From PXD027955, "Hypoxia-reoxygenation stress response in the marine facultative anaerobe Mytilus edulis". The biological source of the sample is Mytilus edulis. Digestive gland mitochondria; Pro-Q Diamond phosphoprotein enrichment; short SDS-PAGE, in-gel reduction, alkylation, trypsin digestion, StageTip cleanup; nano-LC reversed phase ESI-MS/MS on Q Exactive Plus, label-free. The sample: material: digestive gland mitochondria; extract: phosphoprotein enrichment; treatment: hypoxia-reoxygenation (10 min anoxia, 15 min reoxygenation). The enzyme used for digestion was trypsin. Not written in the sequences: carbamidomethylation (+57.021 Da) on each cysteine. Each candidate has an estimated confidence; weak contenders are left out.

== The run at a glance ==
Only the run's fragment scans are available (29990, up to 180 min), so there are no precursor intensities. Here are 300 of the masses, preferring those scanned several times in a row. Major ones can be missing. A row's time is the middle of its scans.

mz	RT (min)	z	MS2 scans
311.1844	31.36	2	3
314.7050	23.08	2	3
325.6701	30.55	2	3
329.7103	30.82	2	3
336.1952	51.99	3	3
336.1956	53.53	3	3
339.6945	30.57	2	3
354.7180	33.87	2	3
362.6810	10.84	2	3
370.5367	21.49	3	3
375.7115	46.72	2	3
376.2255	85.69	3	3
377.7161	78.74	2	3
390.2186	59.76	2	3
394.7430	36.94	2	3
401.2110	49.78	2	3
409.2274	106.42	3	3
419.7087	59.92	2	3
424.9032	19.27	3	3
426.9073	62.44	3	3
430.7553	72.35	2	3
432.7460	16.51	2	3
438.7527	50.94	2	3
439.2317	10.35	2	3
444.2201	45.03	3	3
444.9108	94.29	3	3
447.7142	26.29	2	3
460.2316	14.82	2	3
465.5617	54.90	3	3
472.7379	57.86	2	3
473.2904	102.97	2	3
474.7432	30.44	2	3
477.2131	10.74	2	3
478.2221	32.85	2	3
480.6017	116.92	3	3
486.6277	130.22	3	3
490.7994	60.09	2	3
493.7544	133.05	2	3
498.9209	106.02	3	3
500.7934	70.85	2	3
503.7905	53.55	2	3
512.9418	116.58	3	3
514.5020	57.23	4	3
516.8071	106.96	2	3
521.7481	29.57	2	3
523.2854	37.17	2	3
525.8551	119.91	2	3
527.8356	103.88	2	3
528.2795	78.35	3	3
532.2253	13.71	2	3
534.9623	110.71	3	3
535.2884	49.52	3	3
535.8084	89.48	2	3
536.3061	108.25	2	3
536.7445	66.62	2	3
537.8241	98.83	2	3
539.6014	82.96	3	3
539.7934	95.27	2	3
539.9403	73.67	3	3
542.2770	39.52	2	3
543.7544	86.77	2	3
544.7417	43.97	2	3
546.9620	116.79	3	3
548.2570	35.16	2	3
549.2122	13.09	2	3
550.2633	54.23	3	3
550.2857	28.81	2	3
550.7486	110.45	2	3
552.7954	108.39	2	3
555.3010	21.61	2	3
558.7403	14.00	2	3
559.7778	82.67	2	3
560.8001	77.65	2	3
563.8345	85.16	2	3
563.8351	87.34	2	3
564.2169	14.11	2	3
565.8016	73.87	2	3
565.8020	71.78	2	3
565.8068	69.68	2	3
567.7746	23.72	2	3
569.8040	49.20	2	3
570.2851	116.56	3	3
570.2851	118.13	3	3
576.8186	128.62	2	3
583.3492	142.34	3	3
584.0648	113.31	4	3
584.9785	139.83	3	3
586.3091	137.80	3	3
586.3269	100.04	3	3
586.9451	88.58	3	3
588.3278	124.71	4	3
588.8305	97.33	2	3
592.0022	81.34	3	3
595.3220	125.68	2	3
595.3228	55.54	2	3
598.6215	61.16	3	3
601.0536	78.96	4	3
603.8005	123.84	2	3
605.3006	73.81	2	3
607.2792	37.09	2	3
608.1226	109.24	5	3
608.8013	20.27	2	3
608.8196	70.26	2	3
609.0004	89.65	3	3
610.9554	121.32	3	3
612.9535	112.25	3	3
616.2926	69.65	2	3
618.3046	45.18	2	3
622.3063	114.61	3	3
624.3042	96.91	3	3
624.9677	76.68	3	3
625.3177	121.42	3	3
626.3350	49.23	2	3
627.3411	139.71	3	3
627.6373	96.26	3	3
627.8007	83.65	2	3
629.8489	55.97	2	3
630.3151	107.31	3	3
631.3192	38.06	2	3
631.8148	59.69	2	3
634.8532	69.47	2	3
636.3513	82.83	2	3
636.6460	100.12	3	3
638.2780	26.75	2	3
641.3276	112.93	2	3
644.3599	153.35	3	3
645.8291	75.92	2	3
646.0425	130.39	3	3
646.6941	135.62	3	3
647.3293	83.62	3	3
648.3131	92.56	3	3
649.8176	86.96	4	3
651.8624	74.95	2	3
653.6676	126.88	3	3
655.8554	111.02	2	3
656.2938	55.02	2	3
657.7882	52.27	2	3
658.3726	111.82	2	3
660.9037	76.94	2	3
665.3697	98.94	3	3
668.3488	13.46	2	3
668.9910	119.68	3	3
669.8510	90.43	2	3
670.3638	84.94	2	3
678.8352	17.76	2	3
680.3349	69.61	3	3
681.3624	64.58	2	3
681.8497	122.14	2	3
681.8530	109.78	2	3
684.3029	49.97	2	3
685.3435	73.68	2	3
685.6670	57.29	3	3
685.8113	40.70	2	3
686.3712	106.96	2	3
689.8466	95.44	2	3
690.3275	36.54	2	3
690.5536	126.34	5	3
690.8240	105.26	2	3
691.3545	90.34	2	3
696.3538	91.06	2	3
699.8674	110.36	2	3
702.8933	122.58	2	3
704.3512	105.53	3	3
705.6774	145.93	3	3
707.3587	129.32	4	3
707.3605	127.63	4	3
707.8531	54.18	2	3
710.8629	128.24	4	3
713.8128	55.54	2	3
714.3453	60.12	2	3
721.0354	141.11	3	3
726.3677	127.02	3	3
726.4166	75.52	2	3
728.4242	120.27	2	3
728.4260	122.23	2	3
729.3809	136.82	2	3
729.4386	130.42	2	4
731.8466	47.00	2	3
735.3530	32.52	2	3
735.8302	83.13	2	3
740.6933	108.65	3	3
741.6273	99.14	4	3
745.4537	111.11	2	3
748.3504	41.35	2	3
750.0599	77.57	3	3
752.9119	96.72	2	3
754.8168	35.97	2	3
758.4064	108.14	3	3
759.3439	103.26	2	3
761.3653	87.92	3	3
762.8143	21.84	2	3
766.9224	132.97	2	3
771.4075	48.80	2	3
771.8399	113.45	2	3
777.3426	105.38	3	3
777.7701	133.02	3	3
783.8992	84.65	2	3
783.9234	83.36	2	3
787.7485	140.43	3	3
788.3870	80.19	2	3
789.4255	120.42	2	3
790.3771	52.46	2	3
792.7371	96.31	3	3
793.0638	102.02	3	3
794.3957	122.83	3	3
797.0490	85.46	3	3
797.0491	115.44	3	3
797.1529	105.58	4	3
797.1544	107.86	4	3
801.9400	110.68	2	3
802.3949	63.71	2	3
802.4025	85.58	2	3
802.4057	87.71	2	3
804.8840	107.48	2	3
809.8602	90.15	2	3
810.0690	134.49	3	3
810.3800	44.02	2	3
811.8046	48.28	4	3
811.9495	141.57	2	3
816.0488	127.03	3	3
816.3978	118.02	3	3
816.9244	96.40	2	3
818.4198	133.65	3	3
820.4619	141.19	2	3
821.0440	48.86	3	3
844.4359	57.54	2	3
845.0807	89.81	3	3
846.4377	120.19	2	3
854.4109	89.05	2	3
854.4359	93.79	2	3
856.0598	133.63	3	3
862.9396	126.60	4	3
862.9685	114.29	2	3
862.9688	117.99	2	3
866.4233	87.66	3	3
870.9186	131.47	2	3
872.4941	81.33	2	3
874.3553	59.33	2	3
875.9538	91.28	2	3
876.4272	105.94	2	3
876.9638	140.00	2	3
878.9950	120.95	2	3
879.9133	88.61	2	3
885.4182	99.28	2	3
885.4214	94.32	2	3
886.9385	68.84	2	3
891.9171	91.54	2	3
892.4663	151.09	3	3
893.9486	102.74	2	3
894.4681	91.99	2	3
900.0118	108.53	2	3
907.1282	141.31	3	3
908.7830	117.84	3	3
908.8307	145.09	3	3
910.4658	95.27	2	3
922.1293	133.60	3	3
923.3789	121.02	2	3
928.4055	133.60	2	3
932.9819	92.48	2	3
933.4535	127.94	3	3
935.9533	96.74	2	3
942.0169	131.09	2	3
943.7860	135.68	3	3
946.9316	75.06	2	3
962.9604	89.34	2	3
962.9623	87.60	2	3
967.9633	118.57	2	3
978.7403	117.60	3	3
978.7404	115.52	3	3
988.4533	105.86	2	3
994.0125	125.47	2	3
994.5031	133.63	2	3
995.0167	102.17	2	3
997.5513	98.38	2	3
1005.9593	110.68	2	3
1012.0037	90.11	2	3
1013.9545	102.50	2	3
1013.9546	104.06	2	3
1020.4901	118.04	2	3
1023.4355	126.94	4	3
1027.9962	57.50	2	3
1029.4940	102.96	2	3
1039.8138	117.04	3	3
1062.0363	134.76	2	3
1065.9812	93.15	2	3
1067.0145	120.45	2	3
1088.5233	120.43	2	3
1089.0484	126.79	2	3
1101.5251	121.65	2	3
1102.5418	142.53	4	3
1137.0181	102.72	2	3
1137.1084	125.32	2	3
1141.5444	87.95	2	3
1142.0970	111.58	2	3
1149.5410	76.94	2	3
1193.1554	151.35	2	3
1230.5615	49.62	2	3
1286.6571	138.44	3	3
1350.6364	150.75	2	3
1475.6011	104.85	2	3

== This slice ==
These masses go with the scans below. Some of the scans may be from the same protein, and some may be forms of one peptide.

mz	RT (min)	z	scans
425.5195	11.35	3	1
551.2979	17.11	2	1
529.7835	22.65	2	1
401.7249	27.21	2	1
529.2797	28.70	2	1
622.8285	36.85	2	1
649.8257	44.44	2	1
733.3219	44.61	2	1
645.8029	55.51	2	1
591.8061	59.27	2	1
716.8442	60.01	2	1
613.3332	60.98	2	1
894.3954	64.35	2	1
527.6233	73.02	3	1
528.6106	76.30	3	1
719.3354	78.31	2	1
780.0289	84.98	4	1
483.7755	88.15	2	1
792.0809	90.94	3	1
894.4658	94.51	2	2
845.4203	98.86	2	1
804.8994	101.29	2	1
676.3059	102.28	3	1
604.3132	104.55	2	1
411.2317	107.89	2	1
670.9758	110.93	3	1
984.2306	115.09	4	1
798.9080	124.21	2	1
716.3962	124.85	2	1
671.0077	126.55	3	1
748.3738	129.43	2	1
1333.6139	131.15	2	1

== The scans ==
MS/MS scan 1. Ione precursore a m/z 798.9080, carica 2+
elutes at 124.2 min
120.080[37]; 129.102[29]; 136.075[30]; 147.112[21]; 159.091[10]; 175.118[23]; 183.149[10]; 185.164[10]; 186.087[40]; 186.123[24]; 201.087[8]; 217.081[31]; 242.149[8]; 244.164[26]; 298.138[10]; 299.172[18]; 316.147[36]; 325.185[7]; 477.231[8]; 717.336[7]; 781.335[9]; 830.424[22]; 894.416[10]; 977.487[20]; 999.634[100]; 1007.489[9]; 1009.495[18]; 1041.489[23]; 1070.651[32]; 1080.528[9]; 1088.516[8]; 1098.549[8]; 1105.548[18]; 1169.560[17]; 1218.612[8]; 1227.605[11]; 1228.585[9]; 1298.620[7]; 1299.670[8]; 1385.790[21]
Leading candidate: ANLAEVFTWTGYPK, probable, 90%
Peak annotations:
* 120.080 = imm F
* 129.102 = y1-H2O
* 136.075 = imm Y
* 147.112 = y1
* 159.091 = imm W
* 186.087 = b2
* 244.164 = y2
* 299.172 = b3
* 477.231 = int(EVFT)
* 1098.549 = y9
* 1227.605 = y10
* 1298.620 = y11

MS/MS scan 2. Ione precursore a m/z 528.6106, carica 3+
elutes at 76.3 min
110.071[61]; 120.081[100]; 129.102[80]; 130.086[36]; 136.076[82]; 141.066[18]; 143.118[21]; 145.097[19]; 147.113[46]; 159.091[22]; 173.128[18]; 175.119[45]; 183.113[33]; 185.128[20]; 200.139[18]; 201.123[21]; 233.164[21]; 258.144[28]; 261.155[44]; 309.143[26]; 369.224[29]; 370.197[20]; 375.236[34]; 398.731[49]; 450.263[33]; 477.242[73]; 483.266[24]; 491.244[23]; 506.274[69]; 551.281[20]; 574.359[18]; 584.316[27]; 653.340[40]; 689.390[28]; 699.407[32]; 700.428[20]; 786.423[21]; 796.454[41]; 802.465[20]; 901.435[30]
Leading candidate: TALSHYLDVTNPPR, probable, 90%
Peak annotations:
* 110.071 = imm H
* 136.076 = imm Y
* 145.097 = a2
* 175.119 = y1
* 369.224 = y3
* 483.266 = y4
* 551.281 = b10^2+
* 584.316 = y5
* 786.423 = b7
* 901.435 = b8

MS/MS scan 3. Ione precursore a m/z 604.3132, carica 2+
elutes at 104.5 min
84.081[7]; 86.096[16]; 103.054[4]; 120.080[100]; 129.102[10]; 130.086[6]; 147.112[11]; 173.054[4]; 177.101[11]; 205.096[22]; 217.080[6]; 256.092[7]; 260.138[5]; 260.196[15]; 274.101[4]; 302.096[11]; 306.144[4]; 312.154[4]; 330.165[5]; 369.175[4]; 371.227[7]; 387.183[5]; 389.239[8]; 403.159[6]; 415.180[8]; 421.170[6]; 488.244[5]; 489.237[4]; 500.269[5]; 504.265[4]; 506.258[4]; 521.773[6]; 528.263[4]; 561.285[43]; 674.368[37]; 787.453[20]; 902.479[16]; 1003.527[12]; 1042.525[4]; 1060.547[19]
Leading candidate: FGTDLLGDELK, secure, 99%
Peak annotations:
* 84.081 = imm K-NH3
* 86.096 = imm L/I
* 120.080 = imm F
* 129.102 = y1-H2O
* 130.086 = y1-NH3
* 147.112 = y1
* 173.054 = int(GD)
* 177.101 = a2
* 205.096 = b2
* 217.080 = int(TD)
* 256.092 = int(GTD-H2O)
* 260.196 = y2
* 274.101 = int(GTD)
* 302.096 = int(GDE)
* 306.144 = b3
* 312.154 = int(TDL-H2O)
* 330.165 = int(TDL)
* 371.227 = y3-H2O
* 387.183 = int(GTDL)
* 389.239 = y3
* 403.159 = b4-H2O
* 415.180 = int(LGDE)
* 421.170 = b4
* 504.265 = y4
* 521.773 = y10-H2O^2+
* 561.285 = y5
* 674.368 = y6
* 787.453 = y7
* 902.479 = y8
* 1003.527 = y9
* 1060.547 = y10

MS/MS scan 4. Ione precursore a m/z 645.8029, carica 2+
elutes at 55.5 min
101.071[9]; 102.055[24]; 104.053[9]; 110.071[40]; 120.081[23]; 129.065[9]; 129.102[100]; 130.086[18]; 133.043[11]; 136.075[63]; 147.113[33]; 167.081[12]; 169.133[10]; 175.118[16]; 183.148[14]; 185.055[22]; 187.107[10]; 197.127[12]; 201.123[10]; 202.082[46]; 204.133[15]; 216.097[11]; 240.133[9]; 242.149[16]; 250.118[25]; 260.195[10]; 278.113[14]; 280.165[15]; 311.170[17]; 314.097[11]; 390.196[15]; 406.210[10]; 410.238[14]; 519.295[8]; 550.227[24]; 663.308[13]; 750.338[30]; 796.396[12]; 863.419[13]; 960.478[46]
Leading candidate: SNEPLSLCGEGK, secure, 99%
Peak annotations:
* 102.055 = imm E
* 129.102 = y1-H2O
* 130.086 = y1-NH3
* 133.043 = imm C(cam)
* 147.113 = y1
* 185.055 = b2-NH3
* 187.107 = y2-NH3
* 202.082 = b2
* 204.133 = y2
* 314.097 = b3-NH3
* 390.196 = y4
* 550.227 = y5
* 663.308 = y6
* 750.338 = y7
* 863.419 = y8
* 960.478 = y9

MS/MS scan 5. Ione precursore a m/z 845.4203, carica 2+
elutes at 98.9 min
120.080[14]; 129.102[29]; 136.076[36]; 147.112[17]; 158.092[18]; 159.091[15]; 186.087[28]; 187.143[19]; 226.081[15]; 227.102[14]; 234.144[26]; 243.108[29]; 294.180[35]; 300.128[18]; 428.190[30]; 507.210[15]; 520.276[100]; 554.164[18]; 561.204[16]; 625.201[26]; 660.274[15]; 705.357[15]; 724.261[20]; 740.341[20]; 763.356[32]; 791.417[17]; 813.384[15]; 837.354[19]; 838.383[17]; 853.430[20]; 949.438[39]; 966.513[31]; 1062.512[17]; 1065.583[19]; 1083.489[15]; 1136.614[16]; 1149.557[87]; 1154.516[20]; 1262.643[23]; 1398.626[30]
Leading candidate: NANQISLWNEPEFK, probable, 90%
Peak annotations:
* 120.080 = imm F
* 129.102 = y1-H2O
* 147.112 = y1
* 158.092 = a2
* 159.091 = imm W
* 186.087 = b2
* 227.102 = int(EP)
* 243.108 = int(NQ)
* 294.180 = y2
* 300.128 = b3
* 428.190 = b4
* 520.276 = y4
* 763.356 = y6
* 949.438 = y7
* 1062.512 = y8
* 1149.557 = y9
* 1262.643 = y10

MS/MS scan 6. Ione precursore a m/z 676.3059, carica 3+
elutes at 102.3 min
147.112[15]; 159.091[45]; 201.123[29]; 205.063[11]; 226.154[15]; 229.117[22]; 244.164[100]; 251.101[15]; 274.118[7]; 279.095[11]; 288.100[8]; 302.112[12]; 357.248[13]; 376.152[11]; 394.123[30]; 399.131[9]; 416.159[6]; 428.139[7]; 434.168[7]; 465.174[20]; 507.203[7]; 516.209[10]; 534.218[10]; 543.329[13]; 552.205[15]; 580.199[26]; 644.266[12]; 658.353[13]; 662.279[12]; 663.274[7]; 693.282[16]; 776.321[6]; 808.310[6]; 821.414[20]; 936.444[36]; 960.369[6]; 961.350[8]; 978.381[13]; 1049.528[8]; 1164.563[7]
Leading candidate: VEM(ox)GTQNSDIDYDWIPK, secure, 99%
Peak annotations:
* 147.112 = y1
* 159.091 = imm W
* 201.123 = a2
* 205.063 = int(M(ox)G)
* 226.154 = y2-H2O
* 229.117 = b2
* 244.164 = y2
* 251.101 = int(DY-CO)
* 274.118 = int(DW-CO)
* 279.095 = int(DY)
* 302.112 = int(DW)
* 357.248 = y3
* 376.152 = b3
* 394.123 = int(DYD)
* 434.168 = int(M(ox)GTQ)
* 465.174 = int(YDW)
* 507.203 = int(DIDY)
* 516.209 = b5-H2O
* 534.218 = b5
* 543.329 = y4
* 580.199 = int(DYDW)
* 644.266 = b6-H2O
* 658.353 = y5
* 662.279 = b6
* 776.321 = b7
* 821.414 = y6
* 936.444 = y7
* 960.369 = b9-H2O
* 961.350 = b9-NH3
* 978.381 = b9
* 1049.528 = y8
* 1164.563 = y9

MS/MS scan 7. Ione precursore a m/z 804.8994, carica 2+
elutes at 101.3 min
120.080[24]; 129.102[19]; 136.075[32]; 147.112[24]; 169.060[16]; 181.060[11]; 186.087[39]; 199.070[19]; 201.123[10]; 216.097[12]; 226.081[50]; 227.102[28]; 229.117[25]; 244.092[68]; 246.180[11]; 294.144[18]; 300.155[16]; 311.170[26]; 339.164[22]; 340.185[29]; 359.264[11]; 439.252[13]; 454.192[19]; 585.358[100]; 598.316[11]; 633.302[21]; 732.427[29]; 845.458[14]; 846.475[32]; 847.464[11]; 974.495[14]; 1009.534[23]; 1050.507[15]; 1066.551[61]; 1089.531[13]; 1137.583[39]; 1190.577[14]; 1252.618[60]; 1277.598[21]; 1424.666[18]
Leading candidate: ENIDAGYNFPEIVK, secure, 99%
Peak annotations:
* 120.080 = imm F
* 129.102 = y1-H2O
* 136.075 = imm Y
* 147.112 = y1
* 201.123 = int(ID-CO)
* 216.097 = a2
* 226.081 = b2-H2O
* 227.102 = int(PE)
* 229.117 = int(ID)
* 244.092 = b2
* 246.180 = y2
* 300.155 = int(IDA)
* 339.164 = b3-H2O
* 340.185 = int(PEI)
* 359.264 = y3
* 439.252 = int(PEIV)
* 454.192 = b4-H2O
* 585.358 = y5
* 732.427 = y6
* 846.475 = y7
* 1009.534 = y8
* 1066.551 = y9
* 1137.583 = y10
* 1252.618 = y11

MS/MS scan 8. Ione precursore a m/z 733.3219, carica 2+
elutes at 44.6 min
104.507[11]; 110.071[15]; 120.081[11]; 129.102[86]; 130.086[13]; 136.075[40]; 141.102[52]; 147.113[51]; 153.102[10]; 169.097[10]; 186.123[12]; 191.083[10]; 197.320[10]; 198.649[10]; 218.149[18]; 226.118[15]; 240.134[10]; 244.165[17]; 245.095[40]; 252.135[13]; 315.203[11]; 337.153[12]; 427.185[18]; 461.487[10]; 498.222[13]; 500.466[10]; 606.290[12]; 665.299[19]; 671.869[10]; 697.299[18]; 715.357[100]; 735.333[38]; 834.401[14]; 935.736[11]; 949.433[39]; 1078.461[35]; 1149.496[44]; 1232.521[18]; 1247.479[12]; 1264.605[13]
Leading candidate: none found

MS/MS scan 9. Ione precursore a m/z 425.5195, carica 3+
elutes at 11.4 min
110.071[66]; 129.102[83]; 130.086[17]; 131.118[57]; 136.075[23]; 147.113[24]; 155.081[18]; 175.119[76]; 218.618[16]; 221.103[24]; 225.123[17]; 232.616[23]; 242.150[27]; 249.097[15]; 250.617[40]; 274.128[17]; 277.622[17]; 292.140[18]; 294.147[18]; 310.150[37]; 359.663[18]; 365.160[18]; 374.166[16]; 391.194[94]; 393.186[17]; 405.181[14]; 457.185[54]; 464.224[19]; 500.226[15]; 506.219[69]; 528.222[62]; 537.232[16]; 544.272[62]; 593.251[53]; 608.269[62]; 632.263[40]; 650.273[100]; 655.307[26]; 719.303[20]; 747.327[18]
Leading candidate: ATHM(ox)APGSDTDR, secure, 99%
Peak annotations:
* 110.071 = imm H
* 155.081 = b2-H2O
* 175.119 = y1
* 292.140 = b3-H2O
* 310.150 = b3
* 365.160 = y7-H2O^2+
* 374.166 = y7^2+
* 391.194 = y3
* 393.186 = b4-CH4SO
* 457.185 = b4
* 464.224 = b5-CH4SO
* 500.226 = a5
* 506.219 = y4
* 528.222 = b5
* 593.251 = y5
* 632.263 = y6-H2O
* 650.273 = y6
* 747.327 = y7

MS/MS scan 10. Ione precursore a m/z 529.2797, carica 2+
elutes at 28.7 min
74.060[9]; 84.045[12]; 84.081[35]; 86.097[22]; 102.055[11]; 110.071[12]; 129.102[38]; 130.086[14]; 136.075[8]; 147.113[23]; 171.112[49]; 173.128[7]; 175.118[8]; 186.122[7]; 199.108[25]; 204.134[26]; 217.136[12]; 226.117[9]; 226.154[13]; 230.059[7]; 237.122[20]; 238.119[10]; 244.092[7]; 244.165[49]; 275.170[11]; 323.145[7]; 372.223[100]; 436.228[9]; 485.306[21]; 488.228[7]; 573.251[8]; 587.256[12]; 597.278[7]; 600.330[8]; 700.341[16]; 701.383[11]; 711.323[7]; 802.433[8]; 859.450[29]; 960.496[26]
Leading candidate: PTGTTDLPAGK, secure, 99%
Peak annotations:
* 74.060 = imm T
* 84.081 = imm K-NH3
* 86.097 = imm L/I
* 129.102 = y1-H2O
* 130.086 = y1-NH3
* 147.113 = y1
* 171.112 = a2
* 186.122 = y2-H2O
* 199.108 = b2
* 204.134 = y2
* 226.117 = int(PAG)
* 238.119 = b3-H2O
* 275.170 = y3
* 372.223 = y4
* 485.306 = y5
* 573.251 = b6
* 600.330 = y6
* 701.383 = y7
* 802.433 = y8
* 859.450 = y9
* 960.496 = y10

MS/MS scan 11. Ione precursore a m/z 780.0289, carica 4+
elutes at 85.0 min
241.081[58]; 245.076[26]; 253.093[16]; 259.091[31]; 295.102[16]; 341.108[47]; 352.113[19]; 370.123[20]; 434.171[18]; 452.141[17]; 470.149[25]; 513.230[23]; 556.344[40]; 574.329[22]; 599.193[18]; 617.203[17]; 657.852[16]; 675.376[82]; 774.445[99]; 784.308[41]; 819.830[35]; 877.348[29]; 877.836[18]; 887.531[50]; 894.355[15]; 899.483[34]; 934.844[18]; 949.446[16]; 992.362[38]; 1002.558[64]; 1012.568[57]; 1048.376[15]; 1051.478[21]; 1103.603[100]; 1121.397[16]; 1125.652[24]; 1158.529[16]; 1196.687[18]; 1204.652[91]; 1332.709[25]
Leading candidate: unassigned

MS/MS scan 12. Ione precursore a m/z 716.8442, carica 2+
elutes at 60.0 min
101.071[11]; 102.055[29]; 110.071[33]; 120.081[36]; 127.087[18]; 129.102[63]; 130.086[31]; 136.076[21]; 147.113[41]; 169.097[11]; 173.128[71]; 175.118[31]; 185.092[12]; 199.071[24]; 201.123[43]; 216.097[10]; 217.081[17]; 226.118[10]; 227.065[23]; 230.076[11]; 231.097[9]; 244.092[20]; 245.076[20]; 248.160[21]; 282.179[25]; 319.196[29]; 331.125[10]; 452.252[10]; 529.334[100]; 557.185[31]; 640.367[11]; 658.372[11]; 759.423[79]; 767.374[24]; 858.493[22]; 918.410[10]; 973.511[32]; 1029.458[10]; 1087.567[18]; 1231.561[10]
Leading candidate: EDTNDVTEPLATK, secure, 99%
Peak annotations:
* 102.055 = a1
* 129.102 = y1-H2O
* 130.086 = y1-NH3
* 147.113 = y1
* 173.128 = int(VT-CO)
* 201.123 = int(VT)
* 216.097 = int(TN)
* 217.081 = a2
* 227.065 = b2-H2O
* 230.076 = int(ND)
* 231.097 = int(TE)
* 245.076 = b2
* 248.160 = y2
* 282.179 = int(PLA)
* 319.196 = y3
* 331.125 = int(DTN)
* 529.334 = y5
* 557.185 = b5-H2O
* 640.367 = y6-H2O
* 658.372 = y6
* 759.423 = y7
* 858.493 = y8
* 973.511 = y9
* 1087.567 = y10

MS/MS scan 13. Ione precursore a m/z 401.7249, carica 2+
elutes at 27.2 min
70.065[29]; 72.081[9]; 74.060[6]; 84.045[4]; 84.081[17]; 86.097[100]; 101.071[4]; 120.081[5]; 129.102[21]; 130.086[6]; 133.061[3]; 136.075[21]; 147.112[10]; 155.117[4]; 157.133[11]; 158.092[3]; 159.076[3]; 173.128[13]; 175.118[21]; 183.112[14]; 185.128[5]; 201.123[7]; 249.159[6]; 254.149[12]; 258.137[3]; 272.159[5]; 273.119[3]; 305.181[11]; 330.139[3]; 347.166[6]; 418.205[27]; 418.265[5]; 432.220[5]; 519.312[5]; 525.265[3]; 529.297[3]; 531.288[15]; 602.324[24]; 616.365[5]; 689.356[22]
Leading candidate: LSAIAGDR, secure, 99%
Peak annotations:
* 86.097 = imm L/I
* 157.133 = int(AI-CO)
* 158.092 = y1-NH3
* 159.076 = int(SA)
* 173.128 = a2
* 175.118 = y1
* 183.112 = b2-H2O
* 185.128 = int(AI)
* 201.123 = b2
* 254.149 = b3-H2O
* 272.159 = b3
* 273.119 = y2-NH3
* 330.139 = y3-NH3
* 347.166 = y3
* 418.205 = y4
* 531.288 = y5
* 602.324 = y6
* 689.356 = y7

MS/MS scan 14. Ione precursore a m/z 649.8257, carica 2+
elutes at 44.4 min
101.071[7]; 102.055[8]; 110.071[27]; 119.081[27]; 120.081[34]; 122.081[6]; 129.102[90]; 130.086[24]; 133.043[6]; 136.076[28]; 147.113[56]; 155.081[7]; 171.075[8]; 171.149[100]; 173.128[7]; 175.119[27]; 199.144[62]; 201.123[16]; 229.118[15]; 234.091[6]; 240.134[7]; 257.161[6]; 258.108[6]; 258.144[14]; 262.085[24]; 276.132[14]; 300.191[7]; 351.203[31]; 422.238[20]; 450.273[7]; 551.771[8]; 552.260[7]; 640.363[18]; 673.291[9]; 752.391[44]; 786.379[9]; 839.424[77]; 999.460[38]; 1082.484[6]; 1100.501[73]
Leading candidate: VVTCSTGGSVGFK, secure, 99%
Peak annotations:
* 120.081 = imm F
* 129.102 = y1-H2O
* 130.086 = y1-NH3
* 133.043 = imm C(cam)
* 147.113 = y1
* 171.149 = a2
* 173.128 = int(VT-CO)
* 199.144 = b2
* 201.123 = int(VT)
* 234.091 = int(TC-CO)
* 262.085 = int(TC)
* 300.191 = b3
* 351.203 = y3
* 450.273 = y4
* 752.391 = y8
* 839.424 = y9
* 999.460 = y10
* 1082.484 = y11-H2O
* 1100.501 = y11

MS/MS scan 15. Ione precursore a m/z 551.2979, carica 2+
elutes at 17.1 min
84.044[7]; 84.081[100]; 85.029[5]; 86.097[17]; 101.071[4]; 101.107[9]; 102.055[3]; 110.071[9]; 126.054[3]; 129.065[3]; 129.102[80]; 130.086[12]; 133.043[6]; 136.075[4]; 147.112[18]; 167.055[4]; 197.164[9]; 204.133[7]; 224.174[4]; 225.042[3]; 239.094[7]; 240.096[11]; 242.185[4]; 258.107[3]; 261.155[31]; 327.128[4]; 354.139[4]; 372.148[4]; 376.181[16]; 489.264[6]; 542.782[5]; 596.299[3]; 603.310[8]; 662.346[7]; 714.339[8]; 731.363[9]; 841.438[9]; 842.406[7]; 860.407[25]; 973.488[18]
Leading candidate: KLEQNIDGGK, secure, 99%
Peak annotations:
* 84.044 = imm E-H2O
* 84.081 = imm K-NH3
* 86.097 = imm L/I
* 101.071 = imm Q
* 101.107 = a1
* 102.055 = imm E
* 129.102 = y1-H2O
* 130.086 = y1-NH3
* 147.112 = y1
* 204.133 = y2
* 224.174 = b2-H2O
* 240.096 = int(EQ-H2O)
* 242.185 = b2
* 258.107 = int(EQ)
* 261.155 = y3
* 354.139 = int(EQN-H2O)
* 372.148 = int(EQN)
* 376.181 = y4
* 489.264 = y5
* 542.782 = p-NH3^2+
* 596.299 = b5-NH3
* 603.310 = y6
* 714.339 = y7-NH3
* 731.363 = y7
* 841.438 = b7
* 860.407 = y8
* 973.488 = y9

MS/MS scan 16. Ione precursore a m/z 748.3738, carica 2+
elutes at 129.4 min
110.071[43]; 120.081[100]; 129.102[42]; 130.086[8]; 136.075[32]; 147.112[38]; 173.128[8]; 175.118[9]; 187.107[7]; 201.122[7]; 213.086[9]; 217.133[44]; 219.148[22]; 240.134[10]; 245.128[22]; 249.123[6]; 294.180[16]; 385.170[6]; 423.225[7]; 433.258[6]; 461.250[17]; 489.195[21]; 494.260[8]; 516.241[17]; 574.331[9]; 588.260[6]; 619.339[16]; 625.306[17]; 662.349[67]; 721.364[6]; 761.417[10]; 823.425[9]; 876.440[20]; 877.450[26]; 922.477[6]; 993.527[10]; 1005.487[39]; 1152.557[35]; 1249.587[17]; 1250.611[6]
Leading candidate: VFPFEDVPAAFEK, secure, 98%
Peak annotations:
* 120.081 = imm F
* 129.102 = y1-H2O
* 130.086 = y1-NH3
* 147.112 = y1
* 217.133 = int(FP-CO)
* 219.148 = a2
* 240.134 = int(PAA)
* 245.128 = int(FP)
* 423.225 = y3
* 489.195 = int(PFED)
* 494.260 = y4
* 516.241 = int(PAAFE)
* 625.306 = y11^2+
* 662.349 = y6
* 761.417 = y7
* 876.440 = y8
* 1005.487 = y9
* 1152.557 = y10

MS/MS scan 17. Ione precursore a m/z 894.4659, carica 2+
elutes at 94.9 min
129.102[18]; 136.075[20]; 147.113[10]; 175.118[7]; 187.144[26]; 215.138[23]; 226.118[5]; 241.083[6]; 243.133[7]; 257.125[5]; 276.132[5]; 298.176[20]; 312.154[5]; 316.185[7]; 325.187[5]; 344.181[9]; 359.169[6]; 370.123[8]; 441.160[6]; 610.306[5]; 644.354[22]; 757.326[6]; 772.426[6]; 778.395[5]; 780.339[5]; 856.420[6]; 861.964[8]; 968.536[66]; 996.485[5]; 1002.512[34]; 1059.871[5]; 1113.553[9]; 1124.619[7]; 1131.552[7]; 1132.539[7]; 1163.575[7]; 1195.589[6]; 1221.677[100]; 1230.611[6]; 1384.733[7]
Leading candidate: QGAFYPGVPVQPVCIR, secure, 99%
Peak annotations:
* 136.075 = imm Y
* 175.118 = y1
* 226.118 = int(QP)
* 257.125 = b3
* 276.132 = int(GAF)
* 325.187 = int(PVQ)
* 644.354 = y5
* 772.426 = y6
* 968.536 = y8
* 1124.619 = y10
* 1221.677 = y11
* 1384.733 = y12

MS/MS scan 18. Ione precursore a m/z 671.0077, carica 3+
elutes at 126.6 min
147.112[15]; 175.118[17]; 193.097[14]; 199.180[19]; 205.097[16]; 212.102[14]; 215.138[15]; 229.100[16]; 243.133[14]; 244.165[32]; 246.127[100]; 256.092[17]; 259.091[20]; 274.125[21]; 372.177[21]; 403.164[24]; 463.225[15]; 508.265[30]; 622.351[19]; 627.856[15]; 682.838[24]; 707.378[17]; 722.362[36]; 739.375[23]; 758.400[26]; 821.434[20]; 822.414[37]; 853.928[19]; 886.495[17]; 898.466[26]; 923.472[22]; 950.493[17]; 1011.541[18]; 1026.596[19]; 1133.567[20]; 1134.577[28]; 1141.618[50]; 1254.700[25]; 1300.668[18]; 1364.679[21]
Leading candidate: none found

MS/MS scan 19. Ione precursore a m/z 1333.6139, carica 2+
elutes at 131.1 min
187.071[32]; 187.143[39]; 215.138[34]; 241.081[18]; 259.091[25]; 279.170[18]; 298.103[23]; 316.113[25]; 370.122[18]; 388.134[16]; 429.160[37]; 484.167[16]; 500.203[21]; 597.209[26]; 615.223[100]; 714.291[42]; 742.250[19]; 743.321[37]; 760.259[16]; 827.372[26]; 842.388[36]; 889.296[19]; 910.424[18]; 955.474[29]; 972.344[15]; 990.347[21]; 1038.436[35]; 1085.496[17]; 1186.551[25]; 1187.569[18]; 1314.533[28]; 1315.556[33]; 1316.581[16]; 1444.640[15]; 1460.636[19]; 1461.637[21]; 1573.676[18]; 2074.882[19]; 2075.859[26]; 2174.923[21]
Leading candidate: GEGEEEEETTQLKPSEDADVITLF, probable, 90%
Peak annotations:
* 187.071 = b2
* 279.170 = y2
* 298.103 = int(EGE-H2O)
* 316.113 = int(EGE)
* 370.122 = int(EEE-H2O)
* 388.134 = int(EEE)
* 429.160 = int(PSED)
* 484.167 = b5-H2O
* 615.223 = int(PSEDAD)
* 742.250 = b7-H2O
* 760.259 = b7
* 889.296 = b8
* 972.344 = b9-H2O
* 990.347 = b9
* 1314.533 = b12-H2O
* 1460.636 = b13
* 1461.637 = b13 isotope
* 2074.882 = b19

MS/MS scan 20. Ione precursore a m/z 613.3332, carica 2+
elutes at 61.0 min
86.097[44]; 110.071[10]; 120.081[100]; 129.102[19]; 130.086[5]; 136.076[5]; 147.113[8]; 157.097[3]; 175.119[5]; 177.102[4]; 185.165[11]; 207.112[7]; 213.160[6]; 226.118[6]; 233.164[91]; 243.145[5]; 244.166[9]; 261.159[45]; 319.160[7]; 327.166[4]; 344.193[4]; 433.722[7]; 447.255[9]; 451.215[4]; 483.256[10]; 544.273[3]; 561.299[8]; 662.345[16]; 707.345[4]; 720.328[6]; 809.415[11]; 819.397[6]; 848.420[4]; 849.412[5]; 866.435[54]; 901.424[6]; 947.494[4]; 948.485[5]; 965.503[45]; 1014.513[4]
Leading candidate: FLVGFTNKGDK, secure, 99%
Peak annotations:
* 86.097 = imm L/I
* 120.081 = imm F
* 129.102 = y1-H2O
* 130.086 = y1-NH3
* 147.113 = y1
* 157.097 = int(VG)
* 185.165 = int(LV-CO)
* 213.160 = int(LV)
* 233.164 = a2
* 243.145 = int(NK)
* 261.159 = b2
* 319.160 = y3
* 344.193 = int(TNK)
* 433.722 = y8^2+
* 447.255 = y4
* 483.256 = y9^2+
* 544.273 = y5-NH3
* 561.299 = y5
* 662.345 = y6
* 809.415 = y7
* 848.420 = y8-H2O
* 849.412 = y8-NH3
* 866.435 = y8
* 947.494 = b9-NH3
* 948.485 = y9-NH3
* 965.503 = y9

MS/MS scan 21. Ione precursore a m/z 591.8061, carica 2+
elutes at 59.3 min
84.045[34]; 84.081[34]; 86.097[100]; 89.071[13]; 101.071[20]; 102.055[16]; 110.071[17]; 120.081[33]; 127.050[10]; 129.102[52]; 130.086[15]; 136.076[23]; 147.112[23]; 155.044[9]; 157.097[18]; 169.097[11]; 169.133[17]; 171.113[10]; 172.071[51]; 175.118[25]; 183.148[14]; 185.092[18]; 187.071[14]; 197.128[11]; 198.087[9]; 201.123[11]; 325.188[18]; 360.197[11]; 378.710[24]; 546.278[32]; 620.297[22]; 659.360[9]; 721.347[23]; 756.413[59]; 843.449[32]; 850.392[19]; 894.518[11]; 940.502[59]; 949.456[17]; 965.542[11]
Leading candidate: GNAPSPLWQGR, secure, 99%
Peak annotations:
* 84.045 = imm Q-NH3
* 86.097 = imm L/I
* 101.071 = imm Q
* 155.044 = b2-NH3
* 157.097 = int(PS-CO)
* 169.097 = int(AP)
* 172.071 = b2
* 175.118 = y1
* 185.092 = int(PS)
* 360.197 = y3
* 378.710 = y6^2+
* 546.278 = y4
* 620.297 = b7-NH3
* 659.360 = y5
* 756.413 = y6
* 843.449 = y7
* 940.502 = y8

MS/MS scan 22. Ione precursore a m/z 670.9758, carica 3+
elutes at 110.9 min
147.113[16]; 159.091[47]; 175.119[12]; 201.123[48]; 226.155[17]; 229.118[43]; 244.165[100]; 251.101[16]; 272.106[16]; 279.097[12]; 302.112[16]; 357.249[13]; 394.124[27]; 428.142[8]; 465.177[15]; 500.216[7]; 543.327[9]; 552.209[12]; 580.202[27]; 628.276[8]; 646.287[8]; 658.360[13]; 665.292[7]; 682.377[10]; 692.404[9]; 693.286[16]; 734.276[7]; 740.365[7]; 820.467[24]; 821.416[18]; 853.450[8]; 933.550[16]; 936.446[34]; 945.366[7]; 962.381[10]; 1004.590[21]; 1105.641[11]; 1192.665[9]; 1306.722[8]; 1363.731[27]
Relative to scan 6, the neutral mass is about 15.99 Da lighter. Shared peaks include scan 6's b2, y1, y2, y3, y4, y5, y6 and y7. Moved by the same mass: that scan's b6 to 646.287, b9 to 962.381.
Leading candidate: VEMGTQNSDIDYDWIPK, secure, 99%
Peak annotations:
* 147.113 = y1
* 159.091 = imm W
* 201.123 = a2
* 226.155 = y2-H2O
* 229.118 = b2
* 244.165 = y2
* 251.101 = int(DY-CO)
* 279.097 = int(DY)
* 302.112 = int(DW)
* 357.249 = y3
* 394.124 = int(DYD)
* 465.177 = int(YDW)
* 500.216 = b5-H2O
* 543.327 = y4
* 580.202 = int(DYDW)
* 628.276 = b6-H2O
* 646.287 = b6
* 658.360 = y5
* 665.292 = p-NH3^3+
* 821.416 = y6
* 936.446 = y7
* 945.366 = b9-NH3
* 962.381 = b9

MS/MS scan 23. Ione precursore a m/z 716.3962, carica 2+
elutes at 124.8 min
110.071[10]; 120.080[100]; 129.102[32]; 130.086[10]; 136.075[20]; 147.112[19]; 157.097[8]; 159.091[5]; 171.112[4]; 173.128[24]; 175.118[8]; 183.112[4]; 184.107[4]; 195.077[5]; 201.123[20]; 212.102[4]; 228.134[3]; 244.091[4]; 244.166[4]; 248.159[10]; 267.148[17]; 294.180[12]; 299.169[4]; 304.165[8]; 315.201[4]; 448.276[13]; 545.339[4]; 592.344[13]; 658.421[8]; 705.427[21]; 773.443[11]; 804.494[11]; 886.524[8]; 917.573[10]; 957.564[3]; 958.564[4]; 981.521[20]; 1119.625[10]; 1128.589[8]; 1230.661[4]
Leading candidate: SLSDAAIDISLGLR at M+1, secure, 99%
Peak annotations:
* 173.128 = a2
* 175.118 = y1
* 183.112 = b2-H2O
* 201.123 = b2
* 545.339 = y5
* 658.421 = y6
* 773.443 = y7
* 886.524 = y8
* 957.564 = y9
* 958.564 = y9 isotope
* 1230.661 = y12

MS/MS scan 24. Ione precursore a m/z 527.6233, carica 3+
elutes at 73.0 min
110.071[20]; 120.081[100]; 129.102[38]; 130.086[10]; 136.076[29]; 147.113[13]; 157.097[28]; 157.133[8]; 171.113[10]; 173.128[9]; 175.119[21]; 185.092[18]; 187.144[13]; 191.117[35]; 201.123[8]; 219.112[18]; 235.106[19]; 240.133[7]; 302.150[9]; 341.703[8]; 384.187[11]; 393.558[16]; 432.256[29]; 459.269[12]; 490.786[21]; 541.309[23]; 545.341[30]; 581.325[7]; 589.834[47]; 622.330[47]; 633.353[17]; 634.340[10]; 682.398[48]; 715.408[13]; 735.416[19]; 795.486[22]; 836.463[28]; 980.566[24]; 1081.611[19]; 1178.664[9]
Leading candidate: FAPSPTGQLHLGSLR, secure, 99%
Peak annotations:
* 110.071 = imm H
* 120.081 = imm F
* 157.097 = int(PS-CO)
* 171.113 = int(LG)
* 173.128 = int(SL-CO)
* 175.119 = y1
* 185.092 = int(PS)
* 191.117 = a2
* 201.123 = int(SL)
* 219.112 = b2
* 341.703 = y6^2+
* 384.187 = int(PTGQ)
* 432.256 = y4
* 490.786 = y9^2+
* 541.309 = y10^2+
* 545.341 = y5
* 581.325 = y11-NH3^2+
* 589.834 = y11^2+
* 633.353 = y12^2+
* 682.398 = y6
* 795.486 = y7
* 980.566 = y9
* 1081.611 = y10
* 1178.664 = y11

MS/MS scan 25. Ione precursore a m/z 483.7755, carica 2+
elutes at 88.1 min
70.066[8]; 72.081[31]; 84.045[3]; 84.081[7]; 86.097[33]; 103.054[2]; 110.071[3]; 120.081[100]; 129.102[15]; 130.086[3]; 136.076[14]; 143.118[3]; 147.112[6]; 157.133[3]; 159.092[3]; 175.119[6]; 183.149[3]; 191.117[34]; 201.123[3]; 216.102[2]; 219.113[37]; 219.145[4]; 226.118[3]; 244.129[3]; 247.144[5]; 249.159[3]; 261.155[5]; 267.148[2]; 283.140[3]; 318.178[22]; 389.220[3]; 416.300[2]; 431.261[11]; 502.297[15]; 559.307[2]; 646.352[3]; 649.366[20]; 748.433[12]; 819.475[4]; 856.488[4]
Leading candidate: FAVFALGNK, secure, 99%
Peak annotations:
* 72.081 = imm V
* 84.081 = imm K-NH3
* 86.097 = imm L/I
* 120.081 = imm F
* 129.102 = y1-H2O
* 130.086 = y1-NH3
* 147.112 = y1
* 191.117 = a2
* 219.113 = b2
* 244.129 = y2-NH3
* 247.144 = int(VF)
* 261.155 = y2
* 318.178 = b3
* 389.220 = int(AVFA)
* 431.261 = y4
* 502.297 = y5
* 649.366 = b6
* 748.433 = y7
* 819.475 = y8

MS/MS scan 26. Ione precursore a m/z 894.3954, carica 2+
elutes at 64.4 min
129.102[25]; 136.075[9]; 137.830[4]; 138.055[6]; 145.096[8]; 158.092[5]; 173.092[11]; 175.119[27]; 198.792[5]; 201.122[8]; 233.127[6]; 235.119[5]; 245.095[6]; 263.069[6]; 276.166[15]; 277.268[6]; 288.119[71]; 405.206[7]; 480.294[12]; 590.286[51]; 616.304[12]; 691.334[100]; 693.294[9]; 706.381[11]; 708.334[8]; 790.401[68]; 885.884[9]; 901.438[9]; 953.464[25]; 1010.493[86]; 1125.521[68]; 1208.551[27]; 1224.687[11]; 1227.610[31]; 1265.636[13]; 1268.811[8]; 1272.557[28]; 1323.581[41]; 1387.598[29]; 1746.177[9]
Leading candidate: TADLDM(ox)DGYVTGQETR, secure, 99%
Peak annotations:
* 136.075 = imm Y
* 145.096 = a2
* 158.092 = y1-NH3
* 173.092 = b2
* 175.119 = y1
* 201.122 = int(VT)
* 263.069 = int(DM(ox))
* 276.166 = y2
* 288.119 = b3
* 405.206 = y3
* 590.286 = y5
* 691.334 = y6
* 790.401 = y7
* 885.884 = p-NH3^2+
* 953.464 = y8
* 1010.493 = y9
* 1125.521 = y10
* 1208.551 = y11-CH4SO
* 1272.557 = y11
* 1323.581 = y12-CH4SO
* 1387.598 = y12

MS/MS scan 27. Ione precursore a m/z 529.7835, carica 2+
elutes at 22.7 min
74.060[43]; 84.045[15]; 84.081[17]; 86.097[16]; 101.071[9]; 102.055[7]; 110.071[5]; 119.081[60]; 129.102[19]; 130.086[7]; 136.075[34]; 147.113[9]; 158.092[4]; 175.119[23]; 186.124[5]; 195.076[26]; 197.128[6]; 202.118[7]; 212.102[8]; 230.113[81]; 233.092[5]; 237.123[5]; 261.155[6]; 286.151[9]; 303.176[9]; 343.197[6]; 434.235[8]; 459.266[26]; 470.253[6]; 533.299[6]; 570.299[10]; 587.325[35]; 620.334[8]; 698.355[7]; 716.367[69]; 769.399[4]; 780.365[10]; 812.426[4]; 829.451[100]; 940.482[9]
Leading candidate: TQIEQGVQR, secure, 99%
Peak annotations:
* 74.060 = a1
* 84.045 = imm E-H2O
* 86.097 = imm L/I
* 101.071 = imm Q
* 102.055 = imm E
* 158.092 = y1-NH3
* 175.119 = y1
* 202.118 = a2
* 212.102 = b2-H2O
* 230.113 = b2
* 286.151 = y2-NH3
* 303.176 = y2
* 343.197 = b3
* 459.266 = y4
* 470.253 = y8-H2O^2+
* 570.299 = y5-NH3
* 587.325 = y5
* 698.355 = y6-H2O
* 716.367 = y6
* 812.426 = y7-NH3
* 829.451 = y7
* 940.482 = y8-NH3

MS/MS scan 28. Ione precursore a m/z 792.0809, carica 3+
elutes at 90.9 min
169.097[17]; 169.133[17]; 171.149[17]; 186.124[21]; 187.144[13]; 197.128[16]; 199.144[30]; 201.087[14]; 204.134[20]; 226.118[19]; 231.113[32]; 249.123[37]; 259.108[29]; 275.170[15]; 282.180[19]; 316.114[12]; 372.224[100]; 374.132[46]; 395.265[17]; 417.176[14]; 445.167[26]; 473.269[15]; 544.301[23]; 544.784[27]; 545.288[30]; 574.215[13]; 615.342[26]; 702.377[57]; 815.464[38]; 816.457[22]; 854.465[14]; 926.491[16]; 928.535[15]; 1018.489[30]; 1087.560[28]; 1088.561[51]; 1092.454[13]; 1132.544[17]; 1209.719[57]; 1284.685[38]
Leading candidate: EFDAEAQTSGKPALLLSAATPAGK at M+1, probable, 90%
Peak annotations:
* 169.097 = int(PA)
* 186.124 = y2-H2O
* 201.087 = int(AE)
* 204.134 = y2
* 226.118 = int(PAG)
* 249.123 = a2
* 259.108 = b2-H2O
* 275.170 = y3
* 282.180 = int(PAL)
* 316.114 = int(DAE)
* 372.224 = y4
* 374.132 = b3-H2O
* 395.265 = int(PALL)
* 445.167 = b4-H2O
* 473.269 = y5
* 544.301 = y6
* 574.215 = b5-H2O
* 615.342 = y7
* 702.377 = y8
* 815.464 = y9
* 928.535 = y10
* 1209.719 = y13

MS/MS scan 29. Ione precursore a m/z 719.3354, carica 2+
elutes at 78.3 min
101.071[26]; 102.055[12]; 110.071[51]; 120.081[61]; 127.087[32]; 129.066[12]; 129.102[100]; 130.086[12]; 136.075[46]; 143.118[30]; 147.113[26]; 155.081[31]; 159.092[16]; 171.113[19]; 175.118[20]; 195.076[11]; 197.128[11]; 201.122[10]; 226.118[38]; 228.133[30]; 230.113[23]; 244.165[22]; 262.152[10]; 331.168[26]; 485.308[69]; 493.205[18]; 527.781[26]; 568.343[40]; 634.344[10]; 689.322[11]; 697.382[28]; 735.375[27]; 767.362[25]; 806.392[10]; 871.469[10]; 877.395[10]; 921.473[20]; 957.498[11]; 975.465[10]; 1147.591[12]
Leading candidate: GPMEYYPDPQIK, uncertain, 55% or something unlisted, uncertain, 45%
Peak annotations:
* 101.071 = imm Q
* 102.055 = imm E
* 127.087 = a2
* 129.102 = y1-H2O
* 130.086 = y1-NH3
* 136.075 = imm Y
* 147.113 = y1
* 155.081 = b2
* 485.308 = y4
* 697.382 = y6

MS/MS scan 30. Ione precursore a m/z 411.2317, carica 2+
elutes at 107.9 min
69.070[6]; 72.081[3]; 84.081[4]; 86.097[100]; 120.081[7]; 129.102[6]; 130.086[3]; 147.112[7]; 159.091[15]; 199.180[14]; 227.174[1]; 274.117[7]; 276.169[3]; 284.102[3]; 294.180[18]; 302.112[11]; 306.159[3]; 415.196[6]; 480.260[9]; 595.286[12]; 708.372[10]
Leading candidate: no reliable match

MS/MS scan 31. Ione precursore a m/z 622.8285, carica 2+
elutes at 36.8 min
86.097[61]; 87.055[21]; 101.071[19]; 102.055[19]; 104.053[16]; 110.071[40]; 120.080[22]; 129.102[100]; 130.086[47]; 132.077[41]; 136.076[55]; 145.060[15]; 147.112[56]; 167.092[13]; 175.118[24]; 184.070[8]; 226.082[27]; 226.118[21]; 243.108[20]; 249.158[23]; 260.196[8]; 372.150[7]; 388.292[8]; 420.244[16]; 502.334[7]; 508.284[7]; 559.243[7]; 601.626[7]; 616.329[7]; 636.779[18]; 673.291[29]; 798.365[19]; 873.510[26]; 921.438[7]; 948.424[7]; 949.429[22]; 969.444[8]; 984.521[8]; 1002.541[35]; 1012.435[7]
Leading candidate: NQEEELNKLK, secure, 99%
Peak annotations:
* 86.097 = imm L/I
* 87.055 = a1
* 101.071 = imm Q
* 102.055 = imm E
* 129.102 = y1-H2O
* 130.086 = y1-NH3
* 147.112 = y1
* 226.082 = b2-NH3
* 243.108 = b2
* 260.196 = y2
* 372.150 = b3
* 388.292 = y3
* 502.334 = y4
* 873.510 = y7
* 1002.541 = y8

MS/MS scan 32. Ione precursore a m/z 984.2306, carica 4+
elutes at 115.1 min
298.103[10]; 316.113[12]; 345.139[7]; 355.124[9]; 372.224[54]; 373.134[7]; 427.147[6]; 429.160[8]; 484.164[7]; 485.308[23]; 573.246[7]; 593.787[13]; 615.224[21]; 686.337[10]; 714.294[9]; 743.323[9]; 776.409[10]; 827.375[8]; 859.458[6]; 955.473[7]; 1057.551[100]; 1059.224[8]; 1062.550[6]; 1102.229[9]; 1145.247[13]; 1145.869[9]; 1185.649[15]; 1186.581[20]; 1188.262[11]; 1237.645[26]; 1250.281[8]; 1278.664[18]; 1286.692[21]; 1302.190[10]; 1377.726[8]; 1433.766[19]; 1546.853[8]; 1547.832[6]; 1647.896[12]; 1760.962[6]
Against scan 10, this peptide measures about 2876.35 Da heavier. Recurring here: that scan's y4, y5 and y9.
Leading candidate: GEGEEEEETTQLKPSEDADVITLFTKPTGTTDLPAGK, probable, 90%
Peak annotations:
* 298.103 = int(EGE-H2O)
* 316.113 = int(EGE)
* 345.139 = a4
* 355.124 = b4-H2O
* 372.224 = y4
* 373.134 = b4
* 429.160 = int(PSED)
* 484.164 = b5-H2O
* 485.308 = y5
* 615.224 = int(PSEDAD)
* 859.458 = y9
* 1057.551 = y11
* 1185.649 = y12
* 1237.645 = y24^2+
* 1286.692 = y13
* 1433.766 = y14
* 1546.853 = y15
* 1647.896 = y16
* 1760.962 = y17

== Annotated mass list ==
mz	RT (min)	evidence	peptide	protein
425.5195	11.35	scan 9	ATHM(ox)APGSDTDR	Tetraspanin (A0A8S3R0P9)
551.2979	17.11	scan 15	KLEQNIDGGK	EPS15 (A0A8S3PZB6)
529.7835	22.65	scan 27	TQIEQGVQR	Tetraspanin (A0A8S3R0P9)
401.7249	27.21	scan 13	LSAIAGDR	Mitochondria-eating protein C-terminal domain-containing protein (A0A8S3RSP8)
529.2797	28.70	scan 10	PTGTTDLPAGK	Translocon-associated protein subunit alpha (A0A8S3V1R7)
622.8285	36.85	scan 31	NQEEELNKLK	EPS15 (A0A8S3PZB6)
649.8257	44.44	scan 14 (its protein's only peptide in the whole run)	VVTCSTGGSVGFK	RP-S11 (A0A8S3TXN7) (rests on one peptide)
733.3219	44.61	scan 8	no label	-
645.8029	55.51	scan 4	SNEPLSLCGEGK	Hepatocyte growth factor receptor (A0A8S3PRS7)
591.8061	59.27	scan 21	GNAPSPLWQGR	SLC5A6 (A0A8S3Q3W2)
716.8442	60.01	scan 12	EDTNDVTEPLATK	Hepatocyte growth factor receptor (A0A8S3PRS7)
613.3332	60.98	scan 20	FLVGFTNKGDK	Translocon-associated protein subunit alpha (A0A8S3V1R7)
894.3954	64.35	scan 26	TADLDM(ox)DGYVTGQETR	EPS15 (A0A8S3PZB6)
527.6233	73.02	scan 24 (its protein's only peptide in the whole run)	FAPSPTGQLHLGSLR	Nondiscriminating glutamyl-tRNA synthetase EARS2, mitochondrial (A0A8S3RYE7) (rests on one peptide)
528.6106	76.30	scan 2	TALSHYLDVTNPPR	POR (A0A8S3RCN0)
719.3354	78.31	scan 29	GPMEYYPDPQIK (uncertain)	Hepatocyte growth factor receptor (A0A8S3PRS7), if the peptide is right
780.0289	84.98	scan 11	no label	-
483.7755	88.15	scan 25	FAVFALGNK	POR (A0A8S3RCN0)
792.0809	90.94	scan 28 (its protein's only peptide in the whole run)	EFDAEAQTSGKPALLLSAATPAGK at M+1	E3.2.1.14 (A0A8S3R0B3) (rests on one peptide)
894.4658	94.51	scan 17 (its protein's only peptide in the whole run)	QGAFYPGVPVQPVCIR	Sulfhydryl light chain (A0A8S3PY01) (rests on one peptide)
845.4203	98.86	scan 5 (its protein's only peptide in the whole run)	NANQISLWNEPEFK	Uncharacterized protein (A0A8S3RFN1) (rests on one peptide)
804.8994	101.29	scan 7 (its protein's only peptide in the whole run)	ENIDAGYNFPEIVK	E3.2.1.14 (A0A8S3R0B3) (rests on one peptide)
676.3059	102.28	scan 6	VEM(ox)GTQNSDIDYDWIPK	Translocon-associated protein subunit alpha (A0A8S3V1R7)
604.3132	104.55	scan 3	FGTDLLGDELK	Tetraspanin (A0A8S3TW53)
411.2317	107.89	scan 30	no label	-
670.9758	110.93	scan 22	VEMGTQNSDIDYDWIPK	Translocon-associated protein subunit alpha (A0A8S3V1R7)
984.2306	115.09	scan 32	GEGEEEEETTQLKPSEDADVITLFTKPTGTTDLPAGK	Translocon-associated protein subunit alpha (A0A8S3V1R7)
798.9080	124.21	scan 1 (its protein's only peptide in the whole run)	ANLAEVFTWTGYPK	Palmitoyltransferase (A0A8S3U4B6) (rests on one peptide)
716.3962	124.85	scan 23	SLSDAAIDISLGLR at M+1	NAD(P)H oxidoreductase RTN4IP1, mitochondrial (A0A8S3UJP3)
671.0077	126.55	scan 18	no label	-
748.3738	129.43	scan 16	VFPFEDVPAAFEK	NAD(P)H oxidoreductase RTN4IP1, mitochondrial (A0A8S3UJP3)
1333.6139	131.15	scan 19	GEGEEEEETTQLKPSEDADVITLF	Translocon-associated protein subunit alpha (A0A8S3V1R7)

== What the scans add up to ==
- Scans 2 and 25: 2 peptides of POR (MEDL_17426, A0A8S3RCN0). These scans cover residues 174-182 and 376-389 of its 469 residues.
- Scans 4 and 12: 2 peptides of Hepatocyte growth factor receptor (MEDL_1022, A0A8S3PRS7). These scans cover residues 1008-1019 and 2181-2193 of its 2207 residues. Scan 29 may belong here too.
- Scans 6, 10, 19, 20, 22 and 32: 5 peptides of Translocon-associated protein subunit alpha (MEDL_60177, A0A8S3V1R7). These scans cover residues 49-85, 89-99 and 230-246 of its 276 residues.
- Scans 7 and 28: 2 peptides of E3.2.1.14 (MEDL_15163, A0A8S3R0B3). These scans cover residues 111-148 of its 624 residues.
- Scans 9 and 27: 2 peptides of Tetraspanin (MEDL_15272, A0A8S3R0P9). These scans cover residues 167-175 and 204-215 of its 278 residues.
- Scans 15, 26 and 31: 3 peptides of EPS15 (MEDL_4772, A0A8S3PZB6). These scans cover residues 281-296, 497-506 and 518-527 of its 813 residues.
- Scans 16 and 23: 2 peptides of NAD(P)H oxidoreductase RTN4IP1, mitochondrial (MEDL_58556, A0A8S3UJP3). These scans cover residues 338-351 and 387-399 of its 417 residues.